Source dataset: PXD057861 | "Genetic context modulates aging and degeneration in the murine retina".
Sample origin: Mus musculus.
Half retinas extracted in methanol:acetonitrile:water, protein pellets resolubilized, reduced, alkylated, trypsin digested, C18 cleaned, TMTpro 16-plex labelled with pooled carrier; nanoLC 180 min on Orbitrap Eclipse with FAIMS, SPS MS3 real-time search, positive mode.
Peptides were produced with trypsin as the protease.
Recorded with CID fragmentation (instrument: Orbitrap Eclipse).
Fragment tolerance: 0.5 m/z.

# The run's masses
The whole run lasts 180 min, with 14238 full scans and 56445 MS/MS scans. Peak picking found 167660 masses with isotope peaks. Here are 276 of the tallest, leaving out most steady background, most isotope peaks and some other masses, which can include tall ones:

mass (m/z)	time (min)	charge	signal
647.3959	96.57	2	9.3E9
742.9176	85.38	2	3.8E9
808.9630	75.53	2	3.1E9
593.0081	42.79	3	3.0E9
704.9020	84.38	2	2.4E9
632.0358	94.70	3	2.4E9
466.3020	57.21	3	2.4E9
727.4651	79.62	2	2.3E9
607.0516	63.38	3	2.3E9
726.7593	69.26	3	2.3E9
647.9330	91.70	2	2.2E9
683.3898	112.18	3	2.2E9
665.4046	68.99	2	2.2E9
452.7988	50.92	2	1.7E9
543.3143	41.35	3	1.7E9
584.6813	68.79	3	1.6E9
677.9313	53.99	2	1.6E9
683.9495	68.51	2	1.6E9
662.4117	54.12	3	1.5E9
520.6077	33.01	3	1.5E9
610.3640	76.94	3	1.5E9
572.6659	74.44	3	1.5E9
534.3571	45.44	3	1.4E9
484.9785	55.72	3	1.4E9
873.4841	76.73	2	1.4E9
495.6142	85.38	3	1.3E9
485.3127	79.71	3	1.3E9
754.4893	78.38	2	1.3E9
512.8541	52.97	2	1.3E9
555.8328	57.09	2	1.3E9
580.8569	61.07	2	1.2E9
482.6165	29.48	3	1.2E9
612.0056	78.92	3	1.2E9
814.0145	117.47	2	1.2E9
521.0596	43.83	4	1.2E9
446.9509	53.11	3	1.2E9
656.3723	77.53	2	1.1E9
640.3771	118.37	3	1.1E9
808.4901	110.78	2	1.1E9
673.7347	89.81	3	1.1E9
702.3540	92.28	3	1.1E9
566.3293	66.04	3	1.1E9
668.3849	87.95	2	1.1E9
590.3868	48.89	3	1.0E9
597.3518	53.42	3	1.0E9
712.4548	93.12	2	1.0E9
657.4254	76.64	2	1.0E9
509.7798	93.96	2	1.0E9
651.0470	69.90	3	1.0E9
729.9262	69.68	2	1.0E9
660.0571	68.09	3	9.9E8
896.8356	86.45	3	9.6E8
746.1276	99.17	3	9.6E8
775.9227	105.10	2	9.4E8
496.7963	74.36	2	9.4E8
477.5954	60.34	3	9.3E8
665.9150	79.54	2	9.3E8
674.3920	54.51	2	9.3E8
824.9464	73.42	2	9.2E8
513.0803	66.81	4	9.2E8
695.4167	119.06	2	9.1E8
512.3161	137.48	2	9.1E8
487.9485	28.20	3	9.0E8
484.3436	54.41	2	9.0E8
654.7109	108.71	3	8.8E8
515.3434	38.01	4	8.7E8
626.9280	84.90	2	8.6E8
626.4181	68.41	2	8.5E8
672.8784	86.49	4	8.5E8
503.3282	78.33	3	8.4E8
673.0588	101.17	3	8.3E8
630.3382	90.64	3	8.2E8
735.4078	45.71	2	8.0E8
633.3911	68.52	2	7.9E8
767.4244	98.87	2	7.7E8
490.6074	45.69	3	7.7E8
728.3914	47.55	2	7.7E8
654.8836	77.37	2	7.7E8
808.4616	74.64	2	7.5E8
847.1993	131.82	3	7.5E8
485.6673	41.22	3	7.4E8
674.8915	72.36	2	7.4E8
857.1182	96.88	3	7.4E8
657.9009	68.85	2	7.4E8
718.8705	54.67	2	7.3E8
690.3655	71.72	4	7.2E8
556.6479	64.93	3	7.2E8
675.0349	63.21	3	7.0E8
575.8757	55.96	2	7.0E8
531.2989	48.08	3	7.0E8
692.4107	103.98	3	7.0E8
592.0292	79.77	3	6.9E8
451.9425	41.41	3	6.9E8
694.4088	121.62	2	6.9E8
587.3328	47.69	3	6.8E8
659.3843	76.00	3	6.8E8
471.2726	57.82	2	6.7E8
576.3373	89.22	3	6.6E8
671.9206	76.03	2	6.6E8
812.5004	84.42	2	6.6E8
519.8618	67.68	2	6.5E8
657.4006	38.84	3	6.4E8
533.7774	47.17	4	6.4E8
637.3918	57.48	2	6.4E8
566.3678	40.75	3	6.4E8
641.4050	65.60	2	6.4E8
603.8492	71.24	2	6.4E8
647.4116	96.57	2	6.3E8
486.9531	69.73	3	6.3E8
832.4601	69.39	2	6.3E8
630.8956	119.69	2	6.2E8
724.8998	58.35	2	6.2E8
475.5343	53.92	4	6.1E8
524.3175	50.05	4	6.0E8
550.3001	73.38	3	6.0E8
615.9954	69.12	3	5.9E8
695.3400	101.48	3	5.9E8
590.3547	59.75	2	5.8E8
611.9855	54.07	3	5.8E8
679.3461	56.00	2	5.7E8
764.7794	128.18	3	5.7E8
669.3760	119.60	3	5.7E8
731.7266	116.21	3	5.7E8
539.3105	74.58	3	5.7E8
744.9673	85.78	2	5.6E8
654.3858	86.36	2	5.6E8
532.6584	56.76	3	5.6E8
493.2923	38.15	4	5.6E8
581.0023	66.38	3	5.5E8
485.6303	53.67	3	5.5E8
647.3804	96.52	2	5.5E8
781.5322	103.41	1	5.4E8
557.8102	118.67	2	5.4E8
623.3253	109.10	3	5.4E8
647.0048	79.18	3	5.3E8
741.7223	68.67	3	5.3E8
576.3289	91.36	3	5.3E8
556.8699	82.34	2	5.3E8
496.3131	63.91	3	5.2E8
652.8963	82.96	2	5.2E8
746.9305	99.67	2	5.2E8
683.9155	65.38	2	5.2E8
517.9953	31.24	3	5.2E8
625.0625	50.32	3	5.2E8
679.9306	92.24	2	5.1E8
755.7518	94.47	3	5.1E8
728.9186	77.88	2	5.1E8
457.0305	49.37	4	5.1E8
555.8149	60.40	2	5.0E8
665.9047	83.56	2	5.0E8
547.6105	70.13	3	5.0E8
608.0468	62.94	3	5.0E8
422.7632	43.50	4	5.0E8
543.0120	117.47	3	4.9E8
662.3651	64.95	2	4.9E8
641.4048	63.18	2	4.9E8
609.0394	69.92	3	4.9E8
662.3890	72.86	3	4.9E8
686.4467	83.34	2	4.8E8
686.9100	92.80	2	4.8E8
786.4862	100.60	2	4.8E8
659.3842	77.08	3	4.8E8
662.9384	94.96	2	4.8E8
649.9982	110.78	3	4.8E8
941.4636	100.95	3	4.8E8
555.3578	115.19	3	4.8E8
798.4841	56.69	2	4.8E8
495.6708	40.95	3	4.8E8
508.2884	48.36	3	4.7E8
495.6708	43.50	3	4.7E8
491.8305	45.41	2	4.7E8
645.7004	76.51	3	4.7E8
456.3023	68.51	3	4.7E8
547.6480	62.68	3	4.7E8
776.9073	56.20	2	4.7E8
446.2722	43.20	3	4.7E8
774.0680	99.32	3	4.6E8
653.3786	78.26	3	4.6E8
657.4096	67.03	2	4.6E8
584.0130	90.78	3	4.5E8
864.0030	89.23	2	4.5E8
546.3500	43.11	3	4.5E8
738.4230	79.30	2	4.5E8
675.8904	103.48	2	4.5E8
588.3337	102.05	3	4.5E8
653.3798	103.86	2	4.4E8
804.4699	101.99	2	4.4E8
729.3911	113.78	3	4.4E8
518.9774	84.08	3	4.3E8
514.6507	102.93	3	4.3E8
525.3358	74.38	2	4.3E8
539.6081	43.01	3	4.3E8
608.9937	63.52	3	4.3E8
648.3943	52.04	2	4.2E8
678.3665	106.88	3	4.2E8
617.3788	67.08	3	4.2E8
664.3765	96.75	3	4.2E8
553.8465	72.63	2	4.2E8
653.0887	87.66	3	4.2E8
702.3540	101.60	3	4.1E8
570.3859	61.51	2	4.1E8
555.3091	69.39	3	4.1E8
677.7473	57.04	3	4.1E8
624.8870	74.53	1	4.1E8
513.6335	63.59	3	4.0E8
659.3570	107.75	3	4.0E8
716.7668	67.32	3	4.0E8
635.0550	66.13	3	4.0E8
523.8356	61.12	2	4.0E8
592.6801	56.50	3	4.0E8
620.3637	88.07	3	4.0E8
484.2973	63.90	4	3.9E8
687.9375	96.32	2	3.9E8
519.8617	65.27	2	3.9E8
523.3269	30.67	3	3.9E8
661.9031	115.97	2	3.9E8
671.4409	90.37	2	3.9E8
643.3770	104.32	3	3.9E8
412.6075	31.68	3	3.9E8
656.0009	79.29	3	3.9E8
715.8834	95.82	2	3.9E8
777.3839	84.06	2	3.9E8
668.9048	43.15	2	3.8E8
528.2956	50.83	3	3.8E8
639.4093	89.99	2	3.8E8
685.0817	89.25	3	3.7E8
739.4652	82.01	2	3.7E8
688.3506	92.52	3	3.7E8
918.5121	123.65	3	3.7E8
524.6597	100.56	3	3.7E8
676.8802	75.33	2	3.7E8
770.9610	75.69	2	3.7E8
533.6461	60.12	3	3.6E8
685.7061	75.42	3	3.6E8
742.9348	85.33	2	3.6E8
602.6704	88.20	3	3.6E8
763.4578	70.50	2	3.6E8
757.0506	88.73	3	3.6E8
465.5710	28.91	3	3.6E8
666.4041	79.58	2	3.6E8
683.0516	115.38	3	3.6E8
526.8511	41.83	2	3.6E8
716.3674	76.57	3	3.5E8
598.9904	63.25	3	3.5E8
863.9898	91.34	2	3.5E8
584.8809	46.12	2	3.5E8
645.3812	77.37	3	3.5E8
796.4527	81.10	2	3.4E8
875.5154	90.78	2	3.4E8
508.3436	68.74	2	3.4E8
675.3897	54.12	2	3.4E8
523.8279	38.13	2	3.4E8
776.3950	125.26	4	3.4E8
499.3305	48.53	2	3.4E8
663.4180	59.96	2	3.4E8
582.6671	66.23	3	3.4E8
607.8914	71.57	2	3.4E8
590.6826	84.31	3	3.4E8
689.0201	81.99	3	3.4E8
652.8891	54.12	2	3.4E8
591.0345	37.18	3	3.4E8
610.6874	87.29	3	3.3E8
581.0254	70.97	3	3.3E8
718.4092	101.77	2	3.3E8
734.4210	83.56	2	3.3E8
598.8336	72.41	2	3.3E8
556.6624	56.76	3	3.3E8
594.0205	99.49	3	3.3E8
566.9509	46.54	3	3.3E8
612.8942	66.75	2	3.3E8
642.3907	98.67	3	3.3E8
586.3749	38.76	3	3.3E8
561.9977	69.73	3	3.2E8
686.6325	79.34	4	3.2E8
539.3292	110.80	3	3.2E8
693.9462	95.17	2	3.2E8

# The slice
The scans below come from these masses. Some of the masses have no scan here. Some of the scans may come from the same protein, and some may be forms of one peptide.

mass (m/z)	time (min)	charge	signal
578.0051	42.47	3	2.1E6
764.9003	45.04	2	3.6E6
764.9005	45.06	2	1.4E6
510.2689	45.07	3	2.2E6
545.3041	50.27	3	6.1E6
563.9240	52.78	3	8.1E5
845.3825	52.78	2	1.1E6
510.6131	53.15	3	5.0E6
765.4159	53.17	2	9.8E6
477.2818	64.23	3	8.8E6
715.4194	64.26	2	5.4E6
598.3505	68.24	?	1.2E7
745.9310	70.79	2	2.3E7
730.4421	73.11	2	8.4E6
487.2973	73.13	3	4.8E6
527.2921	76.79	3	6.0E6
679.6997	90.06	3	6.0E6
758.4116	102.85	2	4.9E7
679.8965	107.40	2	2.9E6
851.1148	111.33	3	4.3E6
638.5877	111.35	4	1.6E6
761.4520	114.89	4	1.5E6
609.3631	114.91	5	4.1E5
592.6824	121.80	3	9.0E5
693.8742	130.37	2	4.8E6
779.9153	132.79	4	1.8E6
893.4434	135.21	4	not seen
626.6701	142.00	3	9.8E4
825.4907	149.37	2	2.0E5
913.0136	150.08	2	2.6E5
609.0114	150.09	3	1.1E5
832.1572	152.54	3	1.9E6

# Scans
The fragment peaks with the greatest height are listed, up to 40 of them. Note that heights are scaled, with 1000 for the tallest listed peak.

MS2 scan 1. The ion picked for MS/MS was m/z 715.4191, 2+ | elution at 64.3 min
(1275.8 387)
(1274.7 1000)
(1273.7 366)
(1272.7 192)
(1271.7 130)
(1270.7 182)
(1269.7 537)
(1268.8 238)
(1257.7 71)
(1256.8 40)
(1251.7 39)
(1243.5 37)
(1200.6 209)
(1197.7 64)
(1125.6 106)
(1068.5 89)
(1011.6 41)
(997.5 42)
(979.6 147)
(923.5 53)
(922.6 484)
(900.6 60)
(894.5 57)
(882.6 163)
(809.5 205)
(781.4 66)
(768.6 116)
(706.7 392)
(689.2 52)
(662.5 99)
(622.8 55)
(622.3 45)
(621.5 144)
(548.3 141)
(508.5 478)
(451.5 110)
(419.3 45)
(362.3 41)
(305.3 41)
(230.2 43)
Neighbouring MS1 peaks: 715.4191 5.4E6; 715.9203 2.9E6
Likeliest peptide: [+304.2071]-GGENFIGK[+304.2071]
Estimated confidence: 99%
Peak assignments: 362.3: b1, 419.3: b2, 451.5: y1, 508.5: y2, 548.3: b3, 621.5: y3, 662.5: b4, 706.7: p-H2O 2+, 768.6: y4, 809.5: b5, 882.6: y5, 894.5: a6, 922.6: b6, 923.5: b6 M+1, 979.6: b7, 1011.6: y6, 1068.5: y7

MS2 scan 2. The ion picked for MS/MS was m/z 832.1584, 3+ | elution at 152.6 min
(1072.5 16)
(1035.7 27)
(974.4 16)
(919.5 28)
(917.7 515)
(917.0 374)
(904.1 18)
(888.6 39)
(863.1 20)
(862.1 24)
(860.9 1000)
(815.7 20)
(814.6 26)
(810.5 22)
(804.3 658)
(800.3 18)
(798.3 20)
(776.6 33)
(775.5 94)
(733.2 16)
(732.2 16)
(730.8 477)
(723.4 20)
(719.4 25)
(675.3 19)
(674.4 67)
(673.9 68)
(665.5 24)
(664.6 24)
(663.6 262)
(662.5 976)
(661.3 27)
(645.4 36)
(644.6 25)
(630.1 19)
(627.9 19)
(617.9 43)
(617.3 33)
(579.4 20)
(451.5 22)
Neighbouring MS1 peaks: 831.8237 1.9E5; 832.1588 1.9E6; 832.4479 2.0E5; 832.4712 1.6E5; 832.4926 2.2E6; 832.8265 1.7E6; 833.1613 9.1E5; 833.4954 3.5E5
Likeliest peptide: [+304.2071]-LVEC[+57.0215]IGQELIFLLPNK[+304.2071]
Estimated confidence: 90%
Peak assignments: 451.5: y1, 617.3: b8 2+, 645.4: y3-NH3, 662.5: y3, 663.6: y3 M+1, 673.9: b9 2+, 730.8: b10 2+, 775.5: y4, 776.6: y4 M+1, 804.3: b11 2+, 860.9: b12 2+, 888.6: y5, 917.0: b13 2+, 919.5: b5, 1035.7: y6

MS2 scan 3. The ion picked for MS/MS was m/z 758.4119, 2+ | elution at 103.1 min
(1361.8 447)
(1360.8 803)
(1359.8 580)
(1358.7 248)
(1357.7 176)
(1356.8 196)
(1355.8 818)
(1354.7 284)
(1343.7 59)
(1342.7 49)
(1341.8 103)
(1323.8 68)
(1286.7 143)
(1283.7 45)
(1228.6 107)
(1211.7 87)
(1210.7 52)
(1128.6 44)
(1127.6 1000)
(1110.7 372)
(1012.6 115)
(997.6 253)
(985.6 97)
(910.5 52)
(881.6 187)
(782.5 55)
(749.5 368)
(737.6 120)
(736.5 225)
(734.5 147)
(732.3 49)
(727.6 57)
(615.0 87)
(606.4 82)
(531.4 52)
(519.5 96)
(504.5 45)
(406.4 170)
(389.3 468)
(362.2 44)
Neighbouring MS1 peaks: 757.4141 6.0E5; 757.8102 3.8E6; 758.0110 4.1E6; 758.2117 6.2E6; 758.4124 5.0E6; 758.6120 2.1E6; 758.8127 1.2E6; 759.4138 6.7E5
Likeliest peptide: [+304.2071]-TLSQFMDTLR
Estimated confidence: 99%
Peak assignments: 389.3: y3, 406.4: b1, 504.5: y4, 519.5: b2, 606.4: b3, 734.5: b4, 749.5: p-H2O 2+, 782.5: y6, 881.6: b5, 910.5: y7, 997.6: y8, 1012.6: b6, 1110.7: y9, 1127.6: b7, 1128.6: b7 M+1, 1210.7: b8-H2O, 1211.7: b8-NH3, 1228.6: b8, 1323.8: b9-H2O, 1341.8: b9, 1342.7: b9 M+1

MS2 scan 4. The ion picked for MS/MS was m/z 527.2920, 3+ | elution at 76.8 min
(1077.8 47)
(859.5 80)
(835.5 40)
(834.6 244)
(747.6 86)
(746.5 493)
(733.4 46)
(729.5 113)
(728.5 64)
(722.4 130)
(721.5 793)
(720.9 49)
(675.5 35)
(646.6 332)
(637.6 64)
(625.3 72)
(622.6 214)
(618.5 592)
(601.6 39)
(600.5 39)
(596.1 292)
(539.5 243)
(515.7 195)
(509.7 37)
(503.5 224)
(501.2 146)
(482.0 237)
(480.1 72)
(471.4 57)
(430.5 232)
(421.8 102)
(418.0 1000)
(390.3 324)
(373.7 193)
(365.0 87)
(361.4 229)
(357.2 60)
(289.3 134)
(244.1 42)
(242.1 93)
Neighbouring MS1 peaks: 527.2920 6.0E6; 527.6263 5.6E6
Likeliest peptide: [+304.2071]-STEVLQDLTNR
Estimated confidence: 99%
Peak assignments: 289.3: y2, 361.4: b4 2+, 365.0: y6-H2O 2+, 373.7: y6 2+, 390.3: y3, 418.0: b5 2+, 430.5: y7 2+, 480.1: y8 2+, 482.0: b6 2+, 503.5: y4, 539.5: b7 2+, 596.1: b8 2+, 618.5: y5, 637.6: b9-H2O 2+, 646.6: b9 2+, 721.5: b4, 722.4: b4 M+1, 728.5: y6-H2O, 746.5: y6, 747.6: y6 M+1, 834.6: b5, 835.5: b5 M+1, 859.5: y7, 1077.8: b7

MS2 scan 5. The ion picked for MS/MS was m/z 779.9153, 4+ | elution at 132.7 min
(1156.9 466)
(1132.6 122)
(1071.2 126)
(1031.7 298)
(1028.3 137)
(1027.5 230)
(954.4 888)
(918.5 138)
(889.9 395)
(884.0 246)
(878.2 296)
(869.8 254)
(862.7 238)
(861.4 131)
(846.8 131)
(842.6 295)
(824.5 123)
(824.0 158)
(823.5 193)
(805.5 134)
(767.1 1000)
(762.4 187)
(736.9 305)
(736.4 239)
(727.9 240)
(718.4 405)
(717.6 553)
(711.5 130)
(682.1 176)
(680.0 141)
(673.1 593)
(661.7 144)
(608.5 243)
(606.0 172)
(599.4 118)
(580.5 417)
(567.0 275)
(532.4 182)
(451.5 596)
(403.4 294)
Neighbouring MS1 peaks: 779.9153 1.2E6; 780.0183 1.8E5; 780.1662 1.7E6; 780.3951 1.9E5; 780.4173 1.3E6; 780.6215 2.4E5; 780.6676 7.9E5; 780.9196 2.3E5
Likeliest peptide: [+304.2071]-QLGEEGITTEAVLNFFSNGPQEK[+304.2071]
Estimated confidence: 99%
Peak assignments: 403.4: y4 2+, 451.5: y1, 532.4: y7 2+, 580.5: y2, 606.0: y8 2+, 717.6: b11 2+, 767.1: b12 2+, 805.5: y4, 823.5: b13 2+, 842.6: y12 2+, 861.4: b5, 862.7: y5, 878.2: y13 2+, 918.5: b6, 954.4: b15 2+, 1031.7: b7, 1071.2: b17 2+, 1132.6: b8, 1156.9: b19 2+

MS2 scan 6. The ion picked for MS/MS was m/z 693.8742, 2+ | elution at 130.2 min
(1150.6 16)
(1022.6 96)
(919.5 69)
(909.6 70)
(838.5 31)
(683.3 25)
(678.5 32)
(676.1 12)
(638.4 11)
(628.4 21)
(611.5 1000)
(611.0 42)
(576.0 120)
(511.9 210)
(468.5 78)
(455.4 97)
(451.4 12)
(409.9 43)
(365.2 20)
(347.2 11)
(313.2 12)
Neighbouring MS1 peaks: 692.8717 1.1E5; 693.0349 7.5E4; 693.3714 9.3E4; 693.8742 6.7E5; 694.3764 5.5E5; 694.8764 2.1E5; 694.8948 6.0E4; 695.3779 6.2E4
Likeliest peptide: [+304.2071]-YPLC[+57.0215]ALQAF
Estimated confidence: 99%
Peak assignments: 347.2: y3-H2O, 365.2: y3, 468.5: b1, 678.5: b3, 838.5: b4, 909.6: b5, 919.5: y8, 1022.6: b6, 1150.6: b7

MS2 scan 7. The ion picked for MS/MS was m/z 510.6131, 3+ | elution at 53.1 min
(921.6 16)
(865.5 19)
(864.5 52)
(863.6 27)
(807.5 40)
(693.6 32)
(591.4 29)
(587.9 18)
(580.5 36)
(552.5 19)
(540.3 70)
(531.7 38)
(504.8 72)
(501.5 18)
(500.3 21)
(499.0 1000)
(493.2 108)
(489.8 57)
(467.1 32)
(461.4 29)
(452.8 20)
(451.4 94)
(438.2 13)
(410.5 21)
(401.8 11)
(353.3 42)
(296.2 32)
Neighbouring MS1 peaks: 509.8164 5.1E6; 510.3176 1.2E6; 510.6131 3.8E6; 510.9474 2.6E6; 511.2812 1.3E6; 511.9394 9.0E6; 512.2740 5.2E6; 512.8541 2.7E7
Likeliest peptide: [+42.0106]-ASHLELNNGTK[+304.2071]
Estimated confidence: 99%
Peak assignments: 410.5: y5-H2O 2+, 451.4: b4 or y1, 461.4: b8 2+, 489.8: b9 2+, 504.8: p-H2O 3+, 580.5: b5, 693.6: b6, 807.5: b7, 921.6: b8

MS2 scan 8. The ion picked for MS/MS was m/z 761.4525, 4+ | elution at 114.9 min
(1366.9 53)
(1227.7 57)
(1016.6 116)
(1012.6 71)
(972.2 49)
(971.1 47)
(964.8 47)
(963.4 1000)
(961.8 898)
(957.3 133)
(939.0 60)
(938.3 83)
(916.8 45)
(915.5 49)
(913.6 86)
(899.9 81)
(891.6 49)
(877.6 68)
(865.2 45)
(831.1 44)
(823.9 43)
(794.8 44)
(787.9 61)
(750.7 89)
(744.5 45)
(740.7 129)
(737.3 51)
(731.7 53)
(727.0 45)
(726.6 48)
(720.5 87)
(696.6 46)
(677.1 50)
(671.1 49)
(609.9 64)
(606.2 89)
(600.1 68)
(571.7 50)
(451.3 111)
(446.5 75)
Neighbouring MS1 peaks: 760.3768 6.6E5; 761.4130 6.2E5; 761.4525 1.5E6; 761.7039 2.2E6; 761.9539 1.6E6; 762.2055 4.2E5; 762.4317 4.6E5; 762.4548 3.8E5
Likeliest peptide: [+304.2071]-AFVEFLTDEIK[+304.2071]EEK[+304.2071]K[+304.2071]
Estimated confidence: 90%
Peak assignments: 451.3: y1, 606.2: y7 3+, 726.6: b10-H2O 2+, 899.9: y7-H2O 2+, 957.3: y8-H2O 2+, 1012.6: y3, 1227.7: b8

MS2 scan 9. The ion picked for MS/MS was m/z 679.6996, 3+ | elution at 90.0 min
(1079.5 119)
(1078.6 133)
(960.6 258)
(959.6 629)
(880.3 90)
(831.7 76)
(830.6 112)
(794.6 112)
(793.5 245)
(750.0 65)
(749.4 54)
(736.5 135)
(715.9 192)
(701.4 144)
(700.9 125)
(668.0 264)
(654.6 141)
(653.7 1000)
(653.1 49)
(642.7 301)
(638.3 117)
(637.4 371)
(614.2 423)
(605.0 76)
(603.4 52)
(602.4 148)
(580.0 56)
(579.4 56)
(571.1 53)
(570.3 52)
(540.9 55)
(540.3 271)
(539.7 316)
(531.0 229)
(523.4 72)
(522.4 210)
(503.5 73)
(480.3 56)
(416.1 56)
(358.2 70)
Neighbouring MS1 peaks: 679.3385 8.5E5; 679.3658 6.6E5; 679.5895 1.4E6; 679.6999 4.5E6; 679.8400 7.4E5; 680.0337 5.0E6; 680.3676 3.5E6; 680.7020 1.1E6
Likeliest peptide: [+304.2071]-VVVLDEPTSGVDPYSR
Estimated confidence: 99%
Peak assignments: 503.5: b2, 522.4: y4, 523.4: y4 M+1, 531.0: y10-H2O 2+, 539.7: y10 2+, 570.3: b8-H2O 2+, 579.4: b8 2+, 602.4: b3, 603.4: b3 M+1, 614.2: b9-H2O 2+, 637.4: y5, 638.3: y5 M+1, 642.7: b10-H2O 2+, 653.1: y12-H2O 2+, 700.9: b11 2+, 736.5: y6, 749.4: b12-H2O 2+, 793.5: y7, 794.6: y7 M+1, 830.6: b5, 831.7: b5 M+1, 959.6: b6, 960.6: b6 M+1, 1078.6: y10

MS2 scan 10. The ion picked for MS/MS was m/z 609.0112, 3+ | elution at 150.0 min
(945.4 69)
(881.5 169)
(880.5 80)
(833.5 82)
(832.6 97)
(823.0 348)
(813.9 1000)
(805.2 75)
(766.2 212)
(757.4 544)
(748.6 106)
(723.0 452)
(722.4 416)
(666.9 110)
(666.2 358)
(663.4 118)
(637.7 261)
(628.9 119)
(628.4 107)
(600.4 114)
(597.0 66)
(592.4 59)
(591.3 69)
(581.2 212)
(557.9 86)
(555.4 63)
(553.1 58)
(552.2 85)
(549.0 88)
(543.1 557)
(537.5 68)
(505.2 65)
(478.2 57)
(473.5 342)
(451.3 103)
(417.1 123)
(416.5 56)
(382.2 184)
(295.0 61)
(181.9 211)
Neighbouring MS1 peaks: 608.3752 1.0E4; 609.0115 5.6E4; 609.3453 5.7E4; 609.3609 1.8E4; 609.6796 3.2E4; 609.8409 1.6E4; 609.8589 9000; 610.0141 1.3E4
Likeliest peptide: [+304.2071]-VANWGIQSLGLSLY
Estimated confidence: 90%
Peak assignments: 181.9: y1, 295.0: y2, 382.2: y3, 473.5: b6 2+, 537.5: b7 2+, 552.2: y5, 581.2: b8 2+, 628.4: b9-H2O 2+, 637.7: b9 2+, 666.2: b10 2+, 722.4: b11 2+, 757.4: b4-H2O or b12-H2O 2+, 766.2: b12 2+, 832.6: b5, 880.5: y8, 945.4: b6

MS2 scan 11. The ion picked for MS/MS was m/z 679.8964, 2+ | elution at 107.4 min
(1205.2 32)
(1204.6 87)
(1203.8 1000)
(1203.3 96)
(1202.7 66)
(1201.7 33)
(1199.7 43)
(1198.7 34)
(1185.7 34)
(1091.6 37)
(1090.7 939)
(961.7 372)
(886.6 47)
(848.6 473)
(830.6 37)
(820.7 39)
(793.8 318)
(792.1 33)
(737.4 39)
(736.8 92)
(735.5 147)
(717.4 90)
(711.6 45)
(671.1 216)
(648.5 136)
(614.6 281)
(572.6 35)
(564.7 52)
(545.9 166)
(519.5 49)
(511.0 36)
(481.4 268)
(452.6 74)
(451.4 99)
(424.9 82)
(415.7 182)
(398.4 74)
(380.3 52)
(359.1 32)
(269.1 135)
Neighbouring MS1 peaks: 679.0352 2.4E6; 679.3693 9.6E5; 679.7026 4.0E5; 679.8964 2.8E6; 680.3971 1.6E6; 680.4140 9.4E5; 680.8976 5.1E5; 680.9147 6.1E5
Likeliest peptide: [+304.2071]-TLESLIELH
Estimated confidence: 99%
Peak assignments: 269.1: y2, 380.3: y3-H2O, 398.4: y3, 519.5: b2, 648.5: b3, 671.1: p-H2O 2+, 711.6: y6, 717.4: b4-H2O, 735.5: b4, 820.7: a5, 830.6: b5-H2O, 848.6: b5, 961.7: b6, 1090.7: b7, 1091.6: b7 M+1, 1185.7: b8-H2O, 1203.8: b8, 1204.6: b8 M+1

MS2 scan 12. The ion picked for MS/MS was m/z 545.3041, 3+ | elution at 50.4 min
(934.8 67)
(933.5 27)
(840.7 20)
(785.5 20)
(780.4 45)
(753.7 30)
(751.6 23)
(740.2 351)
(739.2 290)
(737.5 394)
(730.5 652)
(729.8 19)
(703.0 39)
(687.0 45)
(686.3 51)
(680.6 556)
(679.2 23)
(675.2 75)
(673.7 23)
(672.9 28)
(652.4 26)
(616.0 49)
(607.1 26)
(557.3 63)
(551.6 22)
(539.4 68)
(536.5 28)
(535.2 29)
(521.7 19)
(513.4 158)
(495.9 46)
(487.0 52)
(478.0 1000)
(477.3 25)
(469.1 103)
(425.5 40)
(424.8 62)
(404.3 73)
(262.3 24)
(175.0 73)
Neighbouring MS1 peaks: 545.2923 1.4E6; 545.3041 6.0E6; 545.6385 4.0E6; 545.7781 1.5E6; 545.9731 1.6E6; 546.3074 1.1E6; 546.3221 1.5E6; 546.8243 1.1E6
Likeliest peptide: [+304.2071]-VFEPSGRPAVDR
Estimated confidence: 98%
Peak assignments: 175.0: y1, 404.3: b1, 469.1: y9-H2O 2+ or y9-NH3 2+, 478.0: y9 2+, 557.3: y5, 616.0: y11 2+, 652.4: a3, 672.9: b10 2+, 680.6: b3, 730.5: b11 2+

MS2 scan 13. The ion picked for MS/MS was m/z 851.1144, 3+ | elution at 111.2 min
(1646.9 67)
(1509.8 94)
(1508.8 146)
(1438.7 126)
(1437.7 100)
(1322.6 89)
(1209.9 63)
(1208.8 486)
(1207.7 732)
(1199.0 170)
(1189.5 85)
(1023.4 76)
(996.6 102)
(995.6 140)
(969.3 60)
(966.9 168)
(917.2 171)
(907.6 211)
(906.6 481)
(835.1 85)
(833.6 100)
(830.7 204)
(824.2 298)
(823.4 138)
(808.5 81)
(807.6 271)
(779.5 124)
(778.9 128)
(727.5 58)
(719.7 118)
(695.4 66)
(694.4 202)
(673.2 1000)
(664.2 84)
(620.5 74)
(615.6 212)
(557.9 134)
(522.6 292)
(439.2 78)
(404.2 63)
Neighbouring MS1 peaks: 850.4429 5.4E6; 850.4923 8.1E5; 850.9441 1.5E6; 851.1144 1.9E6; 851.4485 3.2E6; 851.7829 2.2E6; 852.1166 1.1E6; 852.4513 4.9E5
Likeliest peptide: [+304.2071]-NFQIVHADDPDYIVLQFGR
Estimated confidence: 99%
Peak assignments: 404.2: b4 2+, 522.6: b6 2+, 557.9: b7 2+, 615.6: b8 2+, 620.5: y5, 664.2: b9-H2O 2+, 673.2: b9 2+, 694.4: b3, 695.4: b3 M+1, 719.7: y12 2+ or y6, 778.9: b11 2+, 807.6: b4, 808.5: b4 M+1, 823.4: y14 2+, 906.6: b5, 907.6: b5 M+1, 917.2: b13 2+, 966.9: b14 2+, 995.6: y8, 996.6: y8 M+1, 1023.4: b15 2+, 1189.5: b18 2+, 1207.7: y10, 1208.8: y10 M+1, 1322.6: y11, 1437.7: y12, 1508.8: y13, 1509.8: y13 M+1

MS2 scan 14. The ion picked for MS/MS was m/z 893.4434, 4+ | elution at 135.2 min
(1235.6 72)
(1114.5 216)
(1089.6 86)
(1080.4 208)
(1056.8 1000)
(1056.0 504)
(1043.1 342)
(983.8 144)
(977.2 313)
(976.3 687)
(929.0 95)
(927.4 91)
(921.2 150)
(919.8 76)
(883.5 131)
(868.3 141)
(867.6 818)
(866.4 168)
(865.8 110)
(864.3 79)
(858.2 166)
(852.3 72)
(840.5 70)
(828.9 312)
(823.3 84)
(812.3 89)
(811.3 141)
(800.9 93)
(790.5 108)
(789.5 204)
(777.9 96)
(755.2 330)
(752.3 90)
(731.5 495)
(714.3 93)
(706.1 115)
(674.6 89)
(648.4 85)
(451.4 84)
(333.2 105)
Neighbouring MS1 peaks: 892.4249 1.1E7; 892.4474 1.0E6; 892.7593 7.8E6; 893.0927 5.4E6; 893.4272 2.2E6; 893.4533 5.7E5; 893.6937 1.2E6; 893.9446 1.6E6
Likeliest peptide: [+304.2071]-SILTSISDVHQNMGYC[+57.0215]PQFDAIDDLLTGR
Estimated confidence: 90%
Peak assignments: 333.2: y3, 674.6: y6, 789.5: y7, 790.5: y7 M+1, 800.9: b12 2+, 811.3: y14 2+, 866.4: b13 2+, 883.5: y15-H2O 2+, 919.8: b6, 921.2: y16 2+, 976.3: b15 2+, 1056.0: b16 2+, 1235.6: y11

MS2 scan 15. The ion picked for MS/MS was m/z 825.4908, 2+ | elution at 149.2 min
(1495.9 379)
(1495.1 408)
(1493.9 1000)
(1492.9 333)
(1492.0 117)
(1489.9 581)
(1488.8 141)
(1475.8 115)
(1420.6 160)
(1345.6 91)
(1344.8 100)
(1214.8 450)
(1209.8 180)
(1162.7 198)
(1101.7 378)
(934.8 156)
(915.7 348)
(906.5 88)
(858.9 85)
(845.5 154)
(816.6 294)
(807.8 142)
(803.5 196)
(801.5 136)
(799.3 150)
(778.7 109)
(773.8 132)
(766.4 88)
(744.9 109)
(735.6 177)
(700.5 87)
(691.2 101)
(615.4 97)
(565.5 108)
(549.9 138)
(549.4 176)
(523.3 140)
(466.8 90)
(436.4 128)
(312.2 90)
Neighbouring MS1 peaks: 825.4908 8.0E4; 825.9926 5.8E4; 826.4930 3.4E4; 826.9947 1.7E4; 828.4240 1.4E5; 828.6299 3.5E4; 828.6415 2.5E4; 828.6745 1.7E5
Likeliest peptide: [+304.2071]-MLWNTIVSIIR
Estimated confidence: 99%
Peak assignments: 436.4: b1, 549.4: b2, 700.5: y6, 735.6: b3, 801.5: y7, 816.6: p-H2O 2+, 915.7: y8, 1101.7: y9, 1162.7: b7, 1214.8: y10, 1344.8: b9-H2O, 1475.8: b10

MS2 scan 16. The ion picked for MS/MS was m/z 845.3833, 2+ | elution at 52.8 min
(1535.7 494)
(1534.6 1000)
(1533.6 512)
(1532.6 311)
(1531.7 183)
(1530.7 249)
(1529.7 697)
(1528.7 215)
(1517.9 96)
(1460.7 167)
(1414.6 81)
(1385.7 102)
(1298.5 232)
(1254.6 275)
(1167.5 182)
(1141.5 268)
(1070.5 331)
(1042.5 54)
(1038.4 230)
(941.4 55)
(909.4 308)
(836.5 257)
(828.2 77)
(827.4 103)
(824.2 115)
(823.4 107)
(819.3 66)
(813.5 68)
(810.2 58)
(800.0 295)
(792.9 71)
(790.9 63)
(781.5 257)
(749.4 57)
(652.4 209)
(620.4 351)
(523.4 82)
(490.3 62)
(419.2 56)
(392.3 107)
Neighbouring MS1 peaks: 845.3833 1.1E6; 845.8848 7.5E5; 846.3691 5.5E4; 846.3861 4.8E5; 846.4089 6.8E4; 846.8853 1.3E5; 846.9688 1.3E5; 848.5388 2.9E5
Likeliest peptide: [+304.2071]-SMEEC[+57.0215]EALC[+57.0215]TR
Estimated confidence: 99%
Peak assignments: 392.3: b1, 419.2: y3-NH3, 523.4: b2, 620.4: y5, 652.4: b3, 749.4: y6, 781.5: b4, 836.5: p-H2O 2+, 909.4: y7, 941.4: b5, 1038.4: y8, 1042.5: a6, 1070.5: b6, 1141.5: b7, 1167.5: y9, 1254.6: b8, 1298.5: y10, 1414.6: b9

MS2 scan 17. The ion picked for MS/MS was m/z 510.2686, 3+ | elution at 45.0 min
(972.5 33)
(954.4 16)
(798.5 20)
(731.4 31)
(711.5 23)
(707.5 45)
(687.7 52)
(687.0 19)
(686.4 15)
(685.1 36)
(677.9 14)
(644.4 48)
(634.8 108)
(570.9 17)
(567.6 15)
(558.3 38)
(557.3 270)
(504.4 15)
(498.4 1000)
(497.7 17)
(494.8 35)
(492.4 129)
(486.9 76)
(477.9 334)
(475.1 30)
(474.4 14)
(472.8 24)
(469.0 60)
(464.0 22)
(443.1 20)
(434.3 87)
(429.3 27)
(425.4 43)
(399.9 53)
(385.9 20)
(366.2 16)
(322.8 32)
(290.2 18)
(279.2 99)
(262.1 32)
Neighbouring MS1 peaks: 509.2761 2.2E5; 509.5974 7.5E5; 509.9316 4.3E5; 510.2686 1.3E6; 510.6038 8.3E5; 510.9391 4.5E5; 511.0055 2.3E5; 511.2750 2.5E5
Likeliest peptide: [+304.2071]-VYSGSSSPAVDR
Estimated confidence: 99%
Peak assignments: 279.2: y5 2+, 290.2: y2, 322.8: y6 2+, 429.3: y9-H2O 2+, 434.3: b6-H2O 2+, 472.8: y10-H2O 2+, 477.9: b7-H2O 2+, 486.9: b7 2+, 557.3: y5, 558.3: y5 M+1, 644.4: y6, 711.5: b4, 731.4: y7, 798.5: b5, 972.5: b7

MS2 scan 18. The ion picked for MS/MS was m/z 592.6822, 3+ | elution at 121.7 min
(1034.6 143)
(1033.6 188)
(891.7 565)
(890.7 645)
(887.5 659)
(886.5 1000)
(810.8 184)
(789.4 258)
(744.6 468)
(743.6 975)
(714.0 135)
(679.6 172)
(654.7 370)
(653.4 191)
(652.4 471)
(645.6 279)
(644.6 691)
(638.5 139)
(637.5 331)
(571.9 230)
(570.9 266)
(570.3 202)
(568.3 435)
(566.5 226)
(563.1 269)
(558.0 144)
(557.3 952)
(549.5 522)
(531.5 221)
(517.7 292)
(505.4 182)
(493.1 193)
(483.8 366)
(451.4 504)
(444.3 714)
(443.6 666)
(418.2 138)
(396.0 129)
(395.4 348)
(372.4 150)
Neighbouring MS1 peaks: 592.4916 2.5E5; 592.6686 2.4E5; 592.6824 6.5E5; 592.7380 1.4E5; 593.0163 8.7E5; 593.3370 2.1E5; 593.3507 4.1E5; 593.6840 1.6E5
Likeliest peptide: [+304.2071]-LLIVFPHFC[+57.0215]LGR
Estimated confidence: 99%
Peak assignments: 395.4: y6 2+, 418.2: b1, 443.6: y7 2+, 505.4: y4, 517.7: y8 2+, 531.5: b2, 563.1: b7 2+, 644.6: b3, 645.6: b3 M+1, 652.4: y5, 653.4: y5 M+1, 743.6: b4, 744.6: b4 M+1, 789.4: y6, 886.5: y7, 887.5: y7 M+1, 890.7: b5, 1033.6: y8, 1034.6: y8 M+1

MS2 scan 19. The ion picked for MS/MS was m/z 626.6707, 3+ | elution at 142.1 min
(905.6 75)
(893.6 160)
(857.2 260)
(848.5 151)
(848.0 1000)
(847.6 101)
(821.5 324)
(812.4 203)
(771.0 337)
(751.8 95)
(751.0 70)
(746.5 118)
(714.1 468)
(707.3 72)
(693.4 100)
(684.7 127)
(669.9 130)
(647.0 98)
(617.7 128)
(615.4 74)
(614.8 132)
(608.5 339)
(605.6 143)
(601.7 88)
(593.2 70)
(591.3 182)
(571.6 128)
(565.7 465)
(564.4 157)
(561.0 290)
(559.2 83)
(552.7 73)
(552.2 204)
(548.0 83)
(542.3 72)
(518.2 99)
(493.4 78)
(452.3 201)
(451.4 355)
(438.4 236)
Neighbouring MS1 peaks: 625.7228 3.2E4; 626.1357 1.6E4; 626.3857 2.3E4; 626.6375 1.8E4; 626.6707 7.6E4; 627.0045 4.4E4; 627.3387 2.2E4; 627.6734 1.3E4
Likeliest peptide: [+304.2071]-LNITFYENQITAF
Estimated confidence: 85%
Peak assignments: 451.4: y4, 693.4: y6, 746.5: b4, 771.0: b10 2+, 821.5: b11 2+, 848.0: b12-H2O 2+, 857.2: b12 2+, 893.6: b5

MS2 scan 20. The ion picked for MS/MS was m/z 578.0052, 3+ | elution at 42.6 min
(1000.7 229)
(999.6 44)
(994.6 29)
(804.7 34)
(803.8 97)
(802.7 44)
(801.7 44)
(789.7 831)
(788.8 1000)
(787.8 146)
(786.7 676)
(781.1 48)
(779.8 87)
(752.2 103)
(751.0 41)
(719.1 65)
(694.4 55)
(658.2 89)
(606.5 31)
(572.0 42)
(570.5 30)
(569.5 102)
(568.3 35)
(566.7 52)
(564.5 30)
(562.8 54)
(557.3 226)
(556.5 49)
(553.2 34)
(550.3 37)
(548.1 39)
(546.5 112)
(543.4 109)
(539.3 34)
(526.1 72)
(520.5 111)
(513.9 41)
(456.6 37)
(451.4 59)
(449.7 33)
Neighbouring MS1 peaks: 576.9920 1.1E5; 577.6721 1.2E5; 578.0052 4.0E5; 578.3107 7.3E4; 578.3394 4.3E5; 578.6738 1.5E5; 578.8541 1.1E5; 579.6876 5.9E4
Likeliest peptide: [+304.2071]-LAGTYSGGNK[+304.2071]R
Estimated confidence: 90%
Peak assignments: 543.4: y7 2+, 546.5: b3, 658.2: y10 2+, 779.8: b10 2+

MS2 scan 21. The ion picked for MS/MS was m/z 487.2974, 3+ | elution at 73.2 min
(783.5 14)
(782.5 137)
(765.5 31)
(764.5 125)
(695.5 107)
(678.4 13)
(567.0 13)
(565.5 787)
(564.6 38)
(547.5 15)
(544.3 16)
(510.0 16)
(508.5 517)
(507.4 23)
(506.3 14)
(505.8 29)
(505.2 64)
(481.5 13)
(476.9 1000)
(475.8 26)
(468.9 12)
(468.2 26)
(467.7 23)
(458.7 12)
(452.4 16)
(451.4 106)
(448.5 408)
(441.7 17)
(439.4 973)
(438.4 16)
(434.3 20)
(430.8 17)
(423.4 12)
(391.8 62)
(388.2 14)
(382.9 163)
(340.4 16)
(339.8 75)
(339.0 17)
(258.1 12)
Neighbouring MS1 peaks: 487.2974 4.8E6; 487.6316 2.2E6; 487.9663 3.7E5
Likeliest peptide: [+304.2071]-YGGISIGGK[+304.2071]
Estimated confidence: 99%
Peak assignments: 382.9: b5-H2O 2+, 391.8: b5 2+, 439.4: b6-H2O 2+ or y6 2+, 448.5: b6 2+, 451.4: y1, 452.4: y1 M+1, 476.9: b7 2+, 507.4: b2-H2O, 508.5: y2, 565.5: y3, 695.5: b4, 764.5: b5-H2O, 782.5: b5, 783.5: b5 M+1

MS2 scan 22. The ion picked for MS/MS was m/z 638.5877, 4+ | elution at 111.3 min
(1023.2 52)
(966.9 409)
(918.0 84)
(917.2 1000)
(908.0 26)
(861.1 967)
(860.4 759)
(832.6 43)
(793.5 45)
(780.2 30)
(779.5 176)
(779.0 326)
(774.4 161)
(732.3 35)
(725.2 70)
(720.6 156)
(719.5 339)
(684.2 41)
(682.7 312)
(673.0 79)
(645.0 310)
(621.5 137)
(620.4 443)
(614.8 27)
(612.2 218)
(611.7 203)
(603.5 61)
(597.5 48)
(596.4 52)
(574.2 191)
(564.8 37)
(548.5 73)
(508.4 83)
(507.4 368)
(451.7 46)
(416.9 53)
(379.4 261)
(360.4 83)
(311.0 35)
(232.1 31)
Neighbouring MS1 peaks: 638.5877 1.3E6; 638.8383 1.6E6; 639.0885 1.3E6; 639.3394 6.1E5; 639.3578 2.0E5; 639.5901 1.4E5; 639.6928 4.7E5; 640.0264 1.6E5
Same neutral mass as scan 13, in a different charge state and at about the same time. Recurring here: scan 13's b9 2+, b11 2+, b13 2+, b14 2+, b15 2+ and y5.
Likeliest peptide: [+304.2071]-NFQIVHADDPDYIVLQFGR
Estimated confidence: 90%
Peak assignments: 232.1: y2, 311.0: y5 2+, 360.4: y6 2+, 379.4: y3, 416.9: y7 2+, 507.4: y4, 508.4: y4 M+1, 548.5: b2-H2O, 603.5: y5-NH3, 620.4: y5, 621.5: y5 M+1, 673.0: b9 2+, 719.5: y6, 720.6: y6 M+1, 779.0: b11 2+, 832.6: y7, 860.4: b12 2+, 917.2: b13 2+, 966.9: b14 2+, 1023.2: b15 2+

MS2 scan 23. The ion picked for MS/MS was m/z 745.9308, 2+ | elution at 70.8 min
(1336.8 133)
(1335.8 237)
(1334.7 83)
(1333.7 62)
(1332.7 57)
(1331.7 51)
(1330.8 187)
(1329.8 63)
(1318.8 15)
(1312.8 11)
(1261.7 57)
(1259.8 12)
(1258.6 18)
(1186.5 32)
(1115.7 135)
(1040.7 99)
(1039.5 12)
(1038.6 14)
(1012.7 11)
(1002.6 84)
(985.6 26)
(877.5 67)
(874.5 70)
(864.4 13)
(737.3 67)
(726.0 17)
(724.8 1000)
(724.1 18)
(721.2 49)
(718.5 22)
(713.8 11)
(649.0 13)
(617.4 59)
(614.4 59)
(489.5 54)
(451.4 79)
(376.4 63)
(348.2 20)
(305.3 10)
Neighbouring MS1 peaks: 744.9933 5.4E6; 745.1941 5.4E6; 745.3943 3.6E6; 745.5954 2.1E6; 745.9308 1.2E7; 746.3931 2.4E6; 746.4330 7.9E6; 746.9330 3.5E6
Likeliest peptide: [+304.2071]-ALQEMYK[+304.2071]
Estimated confidence: 98%
Peak assignments: 376.4: b1, 451.4: y1, 489.5: b2, 614.4: y2, 617.4: b3, 718.5: a4, 874.5: y4, 877.5: b5, 985.6: y5-NH3, 1002.6: y5, 1040.7: b6, 1115.7: y6

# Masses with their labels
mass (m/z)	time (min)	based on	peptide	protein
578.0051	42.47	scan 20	[+304.2071]-LAGTYSGGNK[+304.2071]R	Abca4
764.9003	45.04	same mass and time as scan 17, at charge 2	[+304.2071]-VYSGSSSPAVDR	Abca4
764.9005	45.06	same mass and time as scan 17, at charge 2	[+304.2071]-VYSGSSSPAVDR	Abca4
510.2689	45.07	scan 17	[+304.2071]-VYSGSSSPAVDR	Abca4
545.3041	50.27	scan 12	[+304.2071]-VFEPSGRPAVDR	Abca4
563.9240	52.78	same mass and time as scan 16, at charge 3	[+304.2071]-SMEEC[+57.0215]EALC[+57.0215]TR	Abca4 (or a close relative)
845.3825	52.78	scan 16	[+304.2071]-SMEEC[+57.0215]EALC[+57.0215]TR	Abca4 (or a close relative)
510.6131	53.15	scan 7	[+42.0106]-ASHLELNNGTK[+304.2071]	Akr1b1
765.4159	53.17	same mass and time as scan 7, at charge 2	[+42.0106]-ASHLELNNGTK[+304.2071]	Akr1b1
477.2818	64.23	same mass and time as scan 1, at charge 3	[+304.2071]-GGENFIGK[+304.2071]	Tulp1
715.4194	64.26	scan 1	[+304.2071]-GGENFIGK[+304.2071]	Tulp1
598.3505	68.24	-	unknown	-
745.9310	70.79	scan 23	[+304.2071]-ALQEMYK[+304.2071]	Agpat3
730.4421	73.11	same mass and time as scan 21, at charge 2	[+304.2071]-YGGISIGGK[+304.2071]	Abca4
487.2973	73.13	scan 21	[+304.2071]-YGGISIGGK[+304.2071]	Abca4
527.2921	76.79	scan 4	[+304.2071]-STEVLQDLTNR	Abca4
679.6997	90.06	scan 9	[+304.2071]-VVVLDEPTSGVDPYSR	Abca4
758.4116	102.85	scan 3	[+304.2071]-TLSQFMDTLR	Abca4
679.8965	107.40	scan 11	[+304.2071]-TLESLIELH	Tulp1
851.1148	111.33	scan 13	[+304.2071]-NFQIVHADDPDYIVLQFGR	Tulp1
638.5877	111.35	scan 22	[+304.2071]-NFQIVHADDPDYIVLQFGR	Tulp1
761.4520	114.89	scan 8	[+304.2071]-AFVEFLTDEIK[+304.2071]EEK[+304.2071]K[+304.2071]	C1qbp
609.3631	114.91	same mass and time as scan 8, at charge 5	[+304.2071]-AFVEFLTDEIK[+304.2071]EEK[+304.2071]K[+304.2071]	C1qbp
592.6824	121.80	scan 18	[+304.2071]-LLIVFPHFC[+57.0215]LGR	Abca4
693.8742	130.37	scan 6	[+304.2071]-YPLC[+57.0215]ALQAF	Tulp1 (or a close relative)
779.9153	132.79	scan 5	[+304.2071]-QLGEEGITTEAVLNFFSNGPQEK[+304.2071]	Abca4
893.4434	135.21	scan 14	[+304.2071]-SILTSISDVHQNMGYC[+57.0215]PQFDAIDDLLTGR	Abca4
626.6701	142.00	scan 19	[+304.2071]-LNITFYENQITAF	Abca4
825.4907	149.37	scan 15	[+304.2071]-MLWNTIVSIIR	Abca4
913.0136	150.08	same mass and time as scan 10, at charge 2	[+304.2071]-VANWGIQSLGLSLY	Abca4
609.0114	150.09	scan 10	[+304.2071]-VANWGIQSLGLSLY	Abca4
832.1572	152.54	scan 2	[+304.2071]-LVEC[+57.0215]IGQELIFLLPNK[+304.2071]	Abca4

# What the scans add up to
- Scans 1, 6, 11, 13 and 22: 4 peptides of Tubby-related protein 1 (Tulp1, Q9Z273). These scans cover residues 363-370, 455-463, 491-509 and 521-529 of its 543 residues. 1 of the peptides could also come from a close relative.
- Scans 2, 3, 4, 5, 9, 10, 12, 14, 15, 16, 17, 18, 19, 20 and 21: 15 peptides of Retinal-specific phospholipid-transporting ATPase ABCA4 (Abca4, O35600). These scans cover residues 131-140, 467-489, 937-961, 1082-1097, 1221-1236, 1517-1527, 1556-1564, 1831-1842, 1945-1956, 2001-2029, 2049-2062, 2066-2076, 2107-2117 and 2128-2138 of its 2310 residues. 1 of the peptides could also come from a close relative.